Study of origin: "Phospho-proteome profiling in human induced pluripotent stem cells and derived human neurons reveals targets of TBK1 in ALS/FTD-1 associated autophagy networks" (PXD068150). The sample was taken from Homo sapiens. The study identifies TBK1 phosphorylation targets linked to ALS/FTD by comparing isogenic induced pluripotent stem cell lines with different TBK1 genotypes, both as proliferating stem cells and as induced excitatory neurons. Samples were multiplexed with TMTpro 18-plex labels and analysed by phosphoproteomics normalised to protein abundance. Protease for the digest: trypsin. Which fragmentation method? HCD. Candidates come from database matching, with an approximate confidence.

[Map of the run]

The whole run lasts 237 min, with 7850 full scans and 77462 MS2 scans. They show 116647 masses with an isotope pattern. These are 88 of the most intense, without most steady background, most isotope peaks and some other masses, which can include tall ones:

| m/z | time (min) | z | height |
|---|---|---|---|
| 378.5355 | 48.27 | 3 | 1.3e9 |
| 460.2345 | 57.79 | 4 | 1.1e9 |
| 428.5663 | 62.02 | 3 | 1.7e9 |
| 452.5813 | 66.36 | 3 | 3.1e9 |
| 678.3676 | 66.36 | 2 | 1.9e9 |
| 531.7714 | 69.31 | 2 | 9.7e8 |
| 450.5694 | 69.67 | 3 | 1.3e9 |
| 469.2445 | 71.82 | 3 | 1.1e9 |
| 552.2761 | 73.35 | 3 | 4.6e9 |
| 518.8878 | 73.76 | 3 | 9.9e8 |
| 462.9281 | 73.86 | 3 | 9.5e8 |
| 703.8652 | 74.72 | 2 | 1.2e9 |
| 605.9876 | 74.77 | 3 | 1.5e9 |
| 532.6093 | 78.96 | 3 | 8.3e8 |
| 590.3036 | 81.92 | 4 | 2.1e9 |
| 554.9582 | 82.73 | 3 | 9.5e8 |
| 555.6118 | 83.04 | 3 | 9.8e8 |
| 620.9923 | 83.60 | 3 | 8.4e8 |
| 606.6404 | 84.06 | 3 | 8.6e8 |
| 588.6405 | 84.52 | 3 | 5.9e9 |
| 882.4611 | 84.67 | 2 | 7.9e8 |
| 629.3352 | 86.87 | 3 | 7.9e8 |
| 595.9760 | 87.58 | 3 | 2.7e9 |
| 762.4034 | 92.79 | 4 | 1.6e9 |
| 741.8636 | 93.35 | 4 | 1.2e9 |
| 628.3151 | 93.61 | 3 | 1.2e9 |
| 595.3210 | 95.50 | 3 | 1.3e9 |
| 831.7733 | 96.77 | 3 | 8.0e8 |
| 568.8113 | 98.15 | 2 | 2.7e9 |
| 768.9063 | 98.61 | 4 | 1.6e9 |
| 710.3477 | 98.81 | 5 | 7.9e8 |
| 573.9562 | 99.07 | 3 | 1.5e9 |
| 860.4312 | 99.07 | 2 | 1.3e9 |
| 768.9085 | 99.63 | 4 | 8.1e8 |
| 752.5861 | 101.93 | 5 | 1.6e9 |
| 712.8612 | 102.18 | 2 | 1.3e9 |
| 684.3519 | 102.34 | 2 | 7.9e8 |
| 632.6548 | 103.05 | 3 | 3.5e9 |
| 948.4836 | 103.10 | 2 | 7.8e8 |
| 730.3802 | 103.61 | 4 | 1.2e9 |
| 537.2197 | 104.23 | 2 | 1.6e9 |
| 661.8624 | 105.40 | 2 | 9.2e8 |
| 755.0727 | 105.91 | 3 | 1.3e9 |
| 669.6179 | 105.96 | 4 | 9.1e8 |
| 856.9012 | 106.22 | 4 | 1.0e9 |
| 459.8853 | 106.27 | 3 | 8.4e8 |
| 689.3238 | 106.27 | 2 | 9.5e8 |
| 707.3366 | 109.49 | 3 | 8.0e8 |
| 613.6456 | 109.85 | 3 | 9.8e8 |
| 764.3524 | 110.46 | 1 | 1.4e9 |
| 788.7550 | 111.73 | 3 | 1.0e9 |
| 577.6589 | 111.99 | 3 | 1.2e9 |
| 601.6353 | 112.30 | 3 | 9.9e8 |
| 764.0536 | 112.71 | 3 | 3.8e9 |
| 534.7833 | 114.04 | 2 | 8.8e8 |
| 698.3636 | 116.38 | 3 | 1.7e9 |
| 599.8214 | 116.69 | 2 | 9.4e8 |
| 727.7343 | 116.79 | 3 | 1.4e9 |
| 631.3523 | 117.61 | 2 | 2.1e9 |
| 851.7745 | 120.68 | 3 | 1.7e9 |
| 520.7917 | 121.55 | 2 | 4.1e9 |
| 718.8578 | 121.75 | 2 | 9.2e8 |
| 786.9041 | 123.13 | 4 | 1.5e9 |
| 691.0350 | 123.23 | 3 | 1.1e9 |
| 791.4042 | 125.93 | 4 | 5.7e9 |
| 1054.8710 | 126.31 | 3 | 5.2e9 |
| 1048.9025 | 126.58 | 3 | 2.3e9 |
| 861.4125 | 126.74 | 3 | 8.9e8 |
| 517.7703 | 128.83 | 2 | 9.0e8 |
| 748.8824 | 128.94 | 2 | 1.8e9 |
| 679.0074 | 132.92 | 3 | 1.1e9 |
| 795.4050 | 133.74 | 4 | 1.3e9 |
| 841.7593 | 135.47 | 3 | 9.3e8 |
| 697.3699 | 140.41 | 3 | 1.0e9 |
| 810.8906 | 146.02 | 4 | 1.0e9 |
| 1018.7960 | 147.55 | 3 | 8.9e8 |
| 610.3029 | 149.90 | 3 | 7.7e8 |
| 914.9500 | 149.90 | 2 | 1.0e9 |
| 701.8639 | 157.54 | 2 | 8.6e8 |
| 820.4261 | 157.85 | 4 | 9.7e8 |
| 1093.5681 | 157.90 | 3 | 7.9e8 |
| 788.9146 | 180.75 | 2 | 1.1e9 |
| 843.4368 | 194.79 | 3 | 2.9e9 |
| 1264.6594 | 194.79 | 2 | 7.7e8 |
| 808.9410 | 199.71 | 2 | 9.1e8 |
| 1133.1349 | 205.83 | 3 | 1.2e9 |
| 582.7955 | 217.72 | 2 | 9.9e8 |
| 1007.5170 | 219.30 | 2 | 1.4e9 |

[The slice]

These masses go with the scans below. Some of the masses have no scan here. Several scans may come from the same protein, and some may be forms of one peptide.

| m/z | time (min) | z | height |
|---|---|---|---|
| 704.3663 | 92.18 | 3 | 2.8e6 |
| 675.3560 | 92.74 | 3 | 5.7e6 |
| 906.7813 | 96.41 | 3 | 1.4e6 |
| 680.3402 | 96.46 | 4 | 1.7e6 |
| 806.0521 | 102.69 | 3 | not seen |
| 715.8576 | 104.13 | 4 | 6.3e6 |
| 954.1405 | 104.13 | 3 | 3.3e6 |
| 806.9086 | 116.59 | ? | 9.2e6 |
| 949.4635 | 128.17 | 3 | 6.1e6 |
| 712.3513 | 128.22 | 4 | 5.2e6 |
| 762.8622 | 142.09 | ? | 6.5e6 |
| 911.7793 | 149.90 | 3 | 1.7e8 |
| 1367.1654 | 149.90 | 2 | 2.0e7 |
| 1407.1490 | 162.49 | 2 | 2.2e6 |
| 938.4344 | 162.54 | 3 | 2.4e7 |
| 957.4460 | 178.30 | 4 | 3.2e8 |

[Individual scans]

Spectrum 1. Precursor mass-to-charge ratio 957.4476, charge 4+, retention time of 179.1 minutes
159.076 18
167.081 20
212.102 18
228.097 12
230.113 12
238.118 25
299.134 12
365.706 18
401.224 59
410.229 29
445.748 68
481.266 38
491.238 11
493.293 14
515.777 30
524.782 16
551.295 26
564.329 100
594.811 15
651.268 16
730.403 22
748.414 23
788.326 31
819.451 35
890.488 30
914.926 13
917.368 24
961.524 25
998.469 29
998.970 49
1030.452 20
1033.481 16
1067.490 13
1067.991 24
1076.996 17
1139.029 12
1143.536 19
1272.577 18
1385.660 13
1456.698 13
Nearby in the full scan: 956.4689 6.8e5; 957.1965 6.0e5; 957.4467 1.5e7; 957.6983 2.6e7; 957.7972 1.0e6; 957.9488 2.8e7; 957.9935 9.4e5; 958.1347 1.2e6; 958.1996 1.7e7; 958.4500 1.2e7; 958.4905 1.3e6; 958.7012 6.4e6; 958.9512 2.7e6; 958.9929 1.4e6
Fragment annotation: 564.329 b3, 998.970 y19^2+i, 819.451 b6, 788.326 y6, 890.488 b7, 998.469 y19^2, 961.524 b8, 917.368 y7, 748.414 b5, 730.403 b5-18, 1030.452 y8, 1143.536 y9, 159.076 internal SA, 212.102 internal SAA-18, 1272.577 y10, 651.268 y5, 493.293 b2, 1456.698 y12, 1385.660 y11, 230.113 internal SAA, 491.238 y4
Sequence: (tmtpro)-STAPSAAASASASAAASS(ph)PAGGGAEALELLEHC(cam)GVC(cam)R (40%); else (tmtpro)-STAPSAAASAS(ph)ASAAASSPAGGGAEALELLEHC(cam)GVC(cam)R (20%); else (tmtpro)-STAPSAAAS(ph)ASASAAASSPAGGGAEALELLEHC(cam)GVC(cam)R (15%); else (tmtpro)-STAPSAAASASAS(ph)AAASSPAGGGAEALELLEHC(cam)GVC(cam)R (10%)
From: Transcription intermediary factor 1-beta (TRIM28, Q13263), if the peptide is right

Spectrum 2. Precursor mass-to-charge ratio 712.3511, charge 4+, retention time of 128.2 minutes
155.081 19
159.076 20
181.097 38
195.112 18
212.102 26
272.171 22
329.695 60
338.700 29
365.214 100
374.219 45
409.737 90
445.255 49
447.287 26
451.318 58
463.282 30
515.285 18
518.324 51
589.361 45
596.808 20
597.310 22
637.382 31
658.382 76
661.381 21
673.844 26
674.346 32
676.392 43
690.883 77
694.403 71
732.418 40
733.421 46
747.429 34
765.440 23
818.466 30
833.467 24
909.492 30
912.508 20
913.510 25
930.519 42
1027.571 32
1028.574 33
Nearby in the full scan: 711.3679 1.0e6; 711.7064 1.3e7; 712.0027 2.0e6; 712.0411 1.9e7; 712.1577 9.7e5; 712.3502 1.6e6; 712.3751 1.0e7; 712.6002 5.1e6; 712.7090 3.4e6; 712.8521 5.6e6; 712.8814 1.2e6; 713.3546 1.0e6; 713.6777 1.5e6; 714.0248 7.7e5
Fragment annotation: 658.382 b5-18, 694.403 y4, 451.318 y1, 518.324 b3, 374.219 y5-18^2, 589.361 b4, 676.392 b5, 747.429 b6, 674.346 y12^2+i, 637.382 y3, 818.466 b7, 909.492 y7, 338.700 y4-18^2, 673.844 y12^2, 212.102 internal GPG, 447.287 b2, 765.440 y5, 597.310 y10^2+i, 596.808 y10^2, 159.076 internal AS, 155.081 internal PG
Sequence: (tmtpro)-AAAASAAAAS(ph)AASGSPGPGEGSAGGEK(tmtpro) (85%); else (tmtpro)-AAAASAAAASAASGS(ph)PGPGEGSAGGEK(tmtpro) (10%)
From: Transcription intermediary factor 1-beta (TRIM28, Q13263)

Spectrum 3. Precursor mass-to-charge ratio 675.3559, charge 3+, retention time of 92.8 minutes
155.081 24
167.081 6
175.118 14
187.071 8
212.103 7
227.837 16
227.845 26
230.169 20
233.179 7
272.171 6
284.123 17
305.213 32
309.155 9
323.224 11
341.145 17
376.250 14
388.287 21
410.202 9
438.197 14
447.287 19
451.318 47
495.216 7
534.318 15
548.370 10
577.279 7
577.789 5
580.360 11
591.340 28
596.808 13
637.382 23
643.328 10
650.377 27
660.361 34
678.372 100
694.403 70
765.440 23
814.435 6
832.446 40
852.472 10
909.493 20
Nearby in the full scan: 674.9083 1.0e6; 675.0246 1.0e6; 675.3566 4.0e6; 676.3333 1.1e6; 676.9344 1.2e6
Relative to scan 2, the neutral mass is about 822.33 Da lighter. The peaks in common include that scan's b2, y1, y3, y4, y5, y7 and y10^2.
Fragment annotation: 678.372 b5, 694.403 y4, 451.318 y1, 832.446 b7, 660.361 b5-18, 305.213 intact tag, 591.340 b4, 650.377 a5, 155.081 internal PG, 637.382 y3, 765.440 y5, 909.493 y7, 447.287 b2, 341.145 internal GPGE, 284.123 internal PGE, 534.318 b3, 376.250 b1, 438.197 internal PGPGE, 596.808 y10^2, 580.360 y2, 852.472 y6, 309.155 internal PGPG, 187.071 internal GE, 495.216 internal PGPGEG, 212.103 internal GPG, 814.435 b7-18
Sequence: (tmtpro)-AASGSPGPGEGSAGGEK(tmtpro) (99%)
From: Transcription intermediary factor 1-beta (TRIM28, Q13263)

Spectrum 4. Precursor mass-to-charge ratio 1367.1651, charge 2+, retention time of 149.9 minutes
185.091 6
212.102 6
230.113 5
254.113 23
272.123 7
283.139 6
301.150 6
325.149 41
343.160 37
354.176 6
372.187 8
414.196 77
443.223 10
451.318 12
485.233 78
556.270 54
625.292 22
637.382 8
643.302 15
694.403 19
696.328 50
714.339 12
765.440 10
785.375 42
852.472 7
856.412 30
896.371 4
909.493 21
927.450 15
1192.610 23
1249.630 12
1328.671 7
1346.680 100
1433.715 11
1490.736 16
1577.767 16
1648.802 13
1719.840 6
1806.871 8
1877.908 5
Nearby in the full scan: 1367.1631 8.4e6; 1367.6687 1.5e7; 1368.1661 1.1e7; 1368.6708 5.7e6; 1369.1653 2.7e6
Relative to scan 3, the neutral mass is about 709.27 Da heavier. Shared peaks include scan 3's y1, y3, y4, y5, y6 and y7.
Fragment annotation: 1346.680 y12, 485.233 b6, 414.196 b5, 556.270 b7, 696.328 b9-18, 785.375 b10, 325.149 b4-18, 343.160 b4, 856.412 b11, 254.113 b3-18, 1192.610 y10, 625.292 b8-18, 909.493 y7, 694.403 y4, 1577.767 y15, 1490.736 y14, 927.450 b12, 643.302 b8, 1648.802 y16, 714.339 b9, 451.318 y1, 1249.630 y11, 1433.715 y13, 765.440 y5, 1806.871 y18, 637.382 y3, 1328.671 y12-18, 272.123 b3, 852.472 y6, 1719.840 y17, 301.150 internal ASAA, 212.102 internal GPG, 185.091 b2, 230.113 internal ASA, 1877.908 y19
Sequence: (ac)-AASAAAASAAAASAASGSPGPGEGSAGGEK(tmtpro) (99%)
From: Transcription intermediary factor 1-beta (TRIM28, Q13263)

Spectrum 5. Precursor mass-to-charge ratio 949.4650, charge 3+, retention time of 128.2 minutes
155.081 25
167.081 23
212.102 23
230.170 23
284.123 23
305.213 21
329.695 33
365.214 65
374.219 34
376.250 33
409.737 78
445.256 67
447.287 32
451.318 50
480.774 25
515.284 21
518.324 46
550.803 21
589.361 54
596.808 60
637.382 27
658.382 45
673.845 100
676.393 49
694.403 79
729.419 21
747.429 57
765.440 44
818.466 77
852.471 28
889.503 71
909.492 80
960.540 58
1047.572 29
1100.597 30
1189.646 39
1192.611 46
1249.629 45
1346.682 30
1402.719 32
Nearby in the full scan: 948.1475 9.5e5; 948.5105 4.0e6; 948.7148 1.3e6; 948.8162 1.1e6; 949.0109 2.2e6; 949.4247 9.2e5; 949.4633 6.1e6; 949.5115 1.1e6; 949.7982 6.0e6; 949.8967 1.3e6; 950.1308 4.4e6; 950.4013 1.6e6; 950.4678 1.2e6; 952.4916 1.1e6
Same neutral mass as scan 2, at another charge and at about the same time. A modification may sit on another residue here, which would move the fragments between the two sites. Shared peaks include scan 2's b7, y1, y3, y4, y5, y7, y10^2 and y12^2.
Fragment annotation: 673.845 y12^2, 909.492 y7, 694.403 y4, 818.466 b7, 889.503 b8, 596.808 y10^2, 960.540 b9, 747.429 b6, 589.361 b4, 451.318 y1, 676.393 b5, 1192.611 y10, 518.324 b3, 1249.629 y11, 658.382 b5-18, 765.440 y5, 1189.646 b12, 374.219 y5-18^2, 376.250 b1, 447.287 b2, 1402.719 b15-98, 1346.682 y12, 1100.597 b11-18, 1047.572 b10, 852.471 y6, 637.382 y3, 155.081 internal PG, 284.123 internal PGE, 212.102 internal GPG, 729.419 b6-18, 305.213 intact tag
Sequence: (tmtpro)-AAAASAAAASAASGS(ph)PGPGEGSAGGEK(tmtpro) (65%); else (tmtpro)-AAAASAAAASAAS(ph)GSPGPGEGSAGGEK(tmtpro) (15%); else (tmtpro)-AAAASAAAAS(ph)AASGSPGPGEGSAGGEK(tmtpro) (15%)
From: Transcription intermediary factor 1-beta (TRIM28, Q13263)

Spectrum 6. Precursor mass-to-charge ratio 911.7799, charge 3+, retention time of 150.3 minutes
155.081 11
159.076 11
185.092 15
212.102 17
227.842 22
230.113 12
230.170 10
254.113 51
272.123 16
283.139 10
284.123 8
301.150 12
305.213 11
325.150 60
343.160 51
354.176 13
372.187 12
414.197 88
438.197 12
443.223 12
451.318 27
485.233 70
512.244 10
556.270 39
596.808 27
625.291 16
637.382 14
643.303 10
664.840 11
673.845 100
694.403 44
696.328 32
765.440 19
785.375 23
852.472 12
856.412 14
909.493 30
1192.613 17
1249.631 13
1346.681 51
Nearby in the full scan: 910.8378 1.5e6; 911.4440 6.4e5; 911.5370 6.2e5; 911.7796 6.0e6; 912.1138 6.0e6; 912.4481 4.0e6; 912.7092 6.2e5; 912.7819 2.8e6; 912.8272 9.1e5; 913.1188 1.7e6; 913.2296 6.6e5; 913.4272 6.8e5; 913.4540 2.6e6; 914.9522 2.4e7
The same neutral mass as scan 4, at another charge and at about the same time. Shared peaks include that scan's y3, y4, y5, y6, y7, y10, y11 and y12.
Fragment annotation: 673.845 y12^2, 414.197 b5, 485.233 b6, 325.150 b4-18, 343.160 b4, 1346.681 y12, 254.113 b3-18, 694.403 y4, 556.270 b7, 696.328 b9-18, 909.493 y7, 451.318 y1, 596.808 y10^2, 785.375 b10, 765.440 y5, 212.102 internal GPG, 1192.613 y10, 625.291 b8-18, 272.123 b3, 185.092 b2, 856.412 b11, 637.382 y3, 1249.631 y11, 230.113 internal ASA, 852.472 y6, 438.197 internal PGPGE, 301.150 internal ASAA, 305.213 intact tag, 155.081 internal PG, 664.840 y12-18^2, 159.076 internal AS, 643.303 b8, 284.123 internal PGE
Sequence: (ac)-AASAAAASAAAASAASGSPGPGEGSAGGEK(tmtpro) (99%)
From: Transcription intermediary factor 1-beta (TRIM28, Q13263)

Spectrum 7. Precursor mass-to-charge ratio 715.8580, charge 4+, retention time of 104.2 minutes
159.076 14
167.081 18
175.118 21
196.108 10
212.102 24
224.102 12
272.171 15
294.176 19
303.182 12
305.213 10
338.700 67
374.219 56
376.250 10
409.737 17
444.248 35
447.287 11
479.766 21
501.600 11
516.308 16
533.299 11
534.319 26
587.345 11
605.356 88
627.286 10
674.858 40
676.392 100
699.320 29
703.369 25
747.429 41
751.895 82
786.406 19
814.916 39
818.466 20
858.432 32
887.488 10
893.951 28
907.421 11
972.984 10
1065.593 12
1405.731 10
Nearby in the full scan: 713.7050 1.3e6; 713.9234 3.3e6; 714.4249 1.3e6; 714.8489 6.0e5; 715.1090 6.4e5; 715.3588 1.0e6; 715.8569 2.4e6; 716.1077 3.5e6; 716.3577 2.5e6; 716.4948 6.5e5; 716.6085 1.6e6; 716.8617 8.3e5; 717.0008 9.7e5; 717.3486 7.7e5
Against scan 3, this peptide measures about 836.36 Da heavier. Recurring here: that scan's b1, b2 and b3.
Fragment annotation: 676.392 b5, 605.356 b4, 751.895 y13^2, 747.429 b6, 674.858 y11^2, 814.916 y15-98^2, 858.432 y16-98^2, 893.951 y17-98^2, 534.319 b3, 703.369 y12^2, 212.102 internal GPG, 175.118 y1, 818.466 b7, 786.406 y14-98^2, 516.308 b3-18, 159.076 internal AS, 1065.593 y8, 907.421 y16^2, 501.600 y13^3, 447.287 b2, 533.299 y8^2, 587.345 b4-18, 305.213 intact tag, 972.984 y19-98^2, 376.250 b1, 887.488 b8-18, 1405.731 y12
Sequence: (tmtpro)-AASAAAASAASGS(ph)PGPGEGSAGGEK(tmtpro)R (98%)
From: Transcription intermediary factor 1-beta (TRIM28, Q13263)

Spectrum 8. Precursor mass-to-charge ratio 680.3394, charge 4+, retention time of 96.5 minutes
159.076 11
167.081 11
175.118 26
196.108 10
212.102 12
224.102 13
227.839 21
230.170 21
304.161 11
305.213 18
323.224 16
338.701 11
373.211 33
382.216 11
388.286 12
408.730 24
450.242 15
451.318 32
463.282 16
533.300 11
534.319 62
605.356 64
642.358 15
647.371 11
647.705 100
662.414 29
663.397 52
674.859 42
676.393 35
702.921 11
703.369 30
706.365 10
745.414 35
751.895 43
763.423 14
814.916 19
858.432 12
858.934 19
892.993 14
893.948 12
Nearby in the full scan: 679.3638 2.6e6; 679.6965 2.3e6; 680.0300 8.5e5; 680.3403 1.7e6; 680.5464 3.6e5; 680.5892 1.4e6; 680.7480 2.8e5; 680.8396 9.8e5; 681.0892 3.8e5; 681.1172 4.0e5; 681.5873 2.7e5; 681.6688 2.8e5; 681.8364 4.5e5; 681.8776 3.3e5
Relative to scan 7, this peptide measures about 142.07 Da lighter. Recurring here: that scan's y1, y8^2, y11^2, y12^2 and y13^2. Moved by the same mass: scan 7's b4 to 463.282 (b2 here), b5 to 534.319 (b3 here), b6 to 605.356 (b4 here), b7 to 676.393 (b5 here).
Fragment annotation: 605.356 b4, 534.319 b3, 751.895 y13^2, 674.859 y11^2, 676.393 b5, 745.414 b6-18, 703.369 y12^2, 175.118 y1, 858.934 y16-98^2+i, 814.916 y15-98^2, 305.213 intact tag, 463.282 b2, 450.242 y11^3, 763.423 b6, 858.432 y16-98^2, 893.948 y17-98^2, 212.102 internal GPG, 533.300 y8^2, 159.076 internal AS
Sequence: (tmtpro)-SAAAASAASGS(ph)PGPGEGSAGGEK(tmtpro)R (95%)
From: Transcription intermediary factor 1-beta (TRIM28, Q13263)

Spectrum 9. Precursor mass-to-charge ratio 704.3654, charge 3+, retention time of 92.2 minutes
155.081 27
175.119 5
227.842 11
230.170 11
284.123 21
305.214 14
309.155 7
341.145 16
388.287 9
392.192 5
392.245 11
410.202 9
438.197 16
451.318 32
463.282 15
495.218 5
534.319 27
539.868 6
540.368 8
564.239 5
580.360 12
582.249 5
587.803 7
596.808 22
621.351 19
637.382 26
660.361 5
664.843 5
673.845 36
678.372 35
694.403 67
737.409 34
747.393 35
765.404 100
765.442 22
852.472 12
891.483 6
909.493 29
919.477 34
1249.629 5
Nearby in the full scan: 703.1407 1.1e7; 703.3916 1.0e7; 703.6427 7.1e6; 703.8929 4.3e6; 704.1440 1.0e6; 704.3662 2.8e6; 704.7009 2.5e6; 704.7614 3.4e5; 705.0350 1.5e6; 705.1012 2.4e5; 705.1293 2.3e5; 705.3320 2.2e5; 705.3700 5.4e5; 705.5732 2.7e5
Relative to scan 3, this peptide measures about 87.03 Da heavier. The peaks in common include that scan's y1, y2, y3, y4, y5, y6, y7 and y10^2. Moved by the same mass: scan 3's b1 to 463.282 (b2 here), b2 to 534.319 (b3 here), b3 to 621.351 (b4 here), b4 to 678.372 (b5 here), b5 to 765.404 (b6 here).
Fragment annotation: 765.404 b6, 694.403 y4, 673.845 y12^2, 678.372 b5, 747.393 b6-18, 919.477 b8, 737.409 a6, 451.318 y1, 909.493 y7, 155.081 internal PG, 534.319 b3, 637.382 y3, 765.442 y5, 596.808 y10^2, 284.123 internal PGE, 621.351 b4, 438.197 internal PGPGE, 341.145 internal GPGE, 463.282 b2, 305.214 intact tag, 852.472 y6, 580.360 y2, 392.245 b1, 309.155 internal PGPG, 587.803 y10-18^2, 891.483 y7-18, 660.361 b5-18, 495.218 internal PGPGEG, 664.843 y12-18^2, 1249.629 y11
Sequence: (tmtpro)-SAASGSPGPGEGSAGGEK(tmtpro) (99%)
From: Transcription intermediary factor 1-beta (TRIM28, Q13263)

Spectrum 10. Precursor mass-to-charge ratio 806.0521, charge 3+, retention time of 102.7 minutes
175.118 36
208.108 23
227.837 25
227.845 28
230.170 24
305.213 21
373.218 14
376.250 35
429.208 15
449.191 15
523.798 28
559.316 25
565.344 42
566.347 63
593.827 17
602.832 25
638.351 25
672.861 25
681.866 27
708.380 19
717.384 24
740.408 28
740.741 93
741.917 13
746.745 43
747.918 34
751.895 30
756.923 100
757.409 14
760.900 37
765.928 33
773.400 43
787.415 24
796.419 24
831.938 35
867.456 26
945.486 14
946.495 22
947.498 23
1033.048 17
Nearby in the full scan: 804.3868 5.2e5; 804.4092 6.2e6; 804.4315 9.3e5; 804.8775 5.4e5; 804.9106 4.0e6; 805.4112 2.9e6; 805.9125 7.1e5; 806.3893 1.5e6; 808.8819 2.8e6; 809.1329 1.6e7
Fragment annotation: 760.900 b14^2, 831.938 b16^2, 751.895 b14-18^2, 523.798 b8^2, 681.866 b12^2, 867.456 b17^2, 602.832 b10^2, 672.861 b12-18^2, 638.351 b11^2, 559.316 b9^2, 717.384 b13^2, 787.415 b15-18^2, 796.419 b15^2, 305.213 intact tag, 708.380 b13-18^2, 593.827 b10-18^2, 429.208 y6, 945.486 b19-98^2
Sequence: (tmtpro)-RSTAPSAAASASASAAASS(ph)PAGGGA (70%); else (tmtpro)-RSTAPSAAASASASAAAS(ph)SPAGGGA (20%)
From: Transcription intermediary factor 1-beta (TRIM28, Q13263)

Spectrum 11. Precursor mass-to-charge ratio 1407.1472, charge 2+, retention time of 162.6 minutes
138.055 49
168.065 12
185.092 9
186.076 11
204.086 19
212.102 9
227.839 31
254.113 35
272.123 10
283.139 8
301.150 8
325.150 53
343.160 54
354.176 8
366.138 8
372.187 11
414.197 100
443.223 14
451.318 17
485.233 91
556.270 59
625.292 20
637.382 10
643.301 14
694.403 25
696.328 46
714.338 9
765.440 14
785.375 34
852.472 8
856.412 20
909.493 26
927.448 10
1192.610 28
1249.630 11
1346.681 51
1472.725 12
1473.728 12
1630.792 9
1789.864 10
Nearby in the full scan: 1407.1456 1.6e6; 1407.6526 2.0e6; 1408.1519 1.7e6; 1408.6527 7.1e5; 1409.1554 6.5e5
Relative to scan 6, the neutral mass is about 79.96 Da heavier. The peaks in common include that scan's y3, y4, y5, y6, y7, y10, y11 and y12.
Fragment annotation: 414.197 b5, 485.233 b6, 556.270 b7, 343.160 b4, 325.150 b4-18, 1346.681 y12, 696.328 b9-18, 254.113 b3-18, 785.375 b10, 1192.610 y10, 909.493 y7, 694.403 y4, 625.292 b8-18, 856.412 b11, 451.318 y1, 765.440 y5, 643.301 b8, 1473.728 y14-98+i, 1472.725 y14-98, 1249.630 y11, 927.448 b12, 272.123 b3, 637.382 y3, 1630.792 y16-98, 714.338 b9, 185.092 b2, 212.102 internal GPG, 301.150 internal ASAA, 852.472 y6
Sequence: (ac)-AASAAAASAAAASAASGS(ph)PGPGEGSAGGEK(tmtpro) (90%); else (ac)-AASAAAASAAAASAAS(ph)GSPGPGEGSAGGEK(tmtpro) (5%)
From: Transcription intermediary factor 1-beta (TRIM28, Q13263)

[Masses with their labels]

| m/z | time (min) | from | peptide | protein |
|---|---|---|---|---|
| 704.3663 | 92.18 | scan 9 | (tmtpro)-SAASGSPGPGEGSAGGEK(tmtpro) | TRIM28 |
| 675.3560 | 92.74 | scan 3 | (tmtpro)-AASGSPGPGEGSAGGEK(tmtpro) | TRIM28 |
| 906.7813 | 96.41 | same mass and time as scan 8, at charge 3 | (tmtpro)-SAAAASAASGS(ph)PGPGEGSAGGEK(tmtpro)R | TRIM28 |
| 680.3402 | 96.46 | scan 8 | (tmtpro)-SAAAASAASGS(ph)PGPGEGSAGGEK(tmtpro)R | TRIM28 |
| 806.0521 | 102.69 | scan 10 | (tmtpro)-RSTAPSAAASASASAAASS(ph)PAGGGA (site uncertain) | TRIM28 |
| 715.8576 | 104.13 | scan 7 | (tmtpro)-AASAAAASAASGS(ph)PGPGEGSAGGEK(tmtpro)R | TRIM28 |
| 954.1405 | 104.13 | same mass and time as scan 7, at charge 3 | (tmtpro)-AASAAAASAASGS(ph)PGPGEGSAGGEK(tmtpro)R | TRIM28 |
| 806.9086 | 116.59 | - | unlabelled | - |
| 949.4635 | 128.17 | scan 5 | (tmtpro)-AAAASAAAASAASGS(ph)PGPGEGSAGGEK(tmtpro) (site uncertain) | TRIM28 |
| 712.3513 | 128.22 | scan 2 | (tmtpro)-AAAASAAAAS(ph)AASGSPGPGEGSAGGEK(tmtpro) (site uncertain) | TRIM28 |
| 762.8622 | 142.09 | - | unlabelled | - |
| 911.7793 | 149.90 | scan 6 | (ac)-AASAAAASAAAASAASGSPGPGEGSAGGEK(tmtpro) | TRIM28 |
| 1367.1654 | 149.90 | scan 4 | (ac)-AASAAAASAAAASAASGSPGPGEGSAGGEK(tmtpro) | TRIM28 |
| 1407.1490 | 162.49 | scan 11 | (ac)-AASAAAASAAAASAASGS(ph)PGPGEGSAGGEK(tmtpro) (site uncertain) | TRIM28 |
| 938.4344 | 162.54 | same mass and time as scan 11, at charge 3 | (ac)-AASAAAASAAAASAASGS(ph)PGPGEGSAGGEK(tmtpro) (site uncertain) | TRIM28 |
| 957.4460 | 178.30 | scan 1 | (tmtpro)-STAPSAAASASASAAASS(ph)PAGGGAEALELLEHC(cam)GVC(cam)R (only a guess) | TRIM28, if the peptide is right |

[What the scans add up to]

- Scans 2, 3, 4, 5, 6, 7, 8, 9, 10 and 11: 7 peptides of Transcription intermediary factor 1-beta (TRIM28, Q13263). These scans cover residues 2-56 of its 835 residues. Scan 1 may belong here too.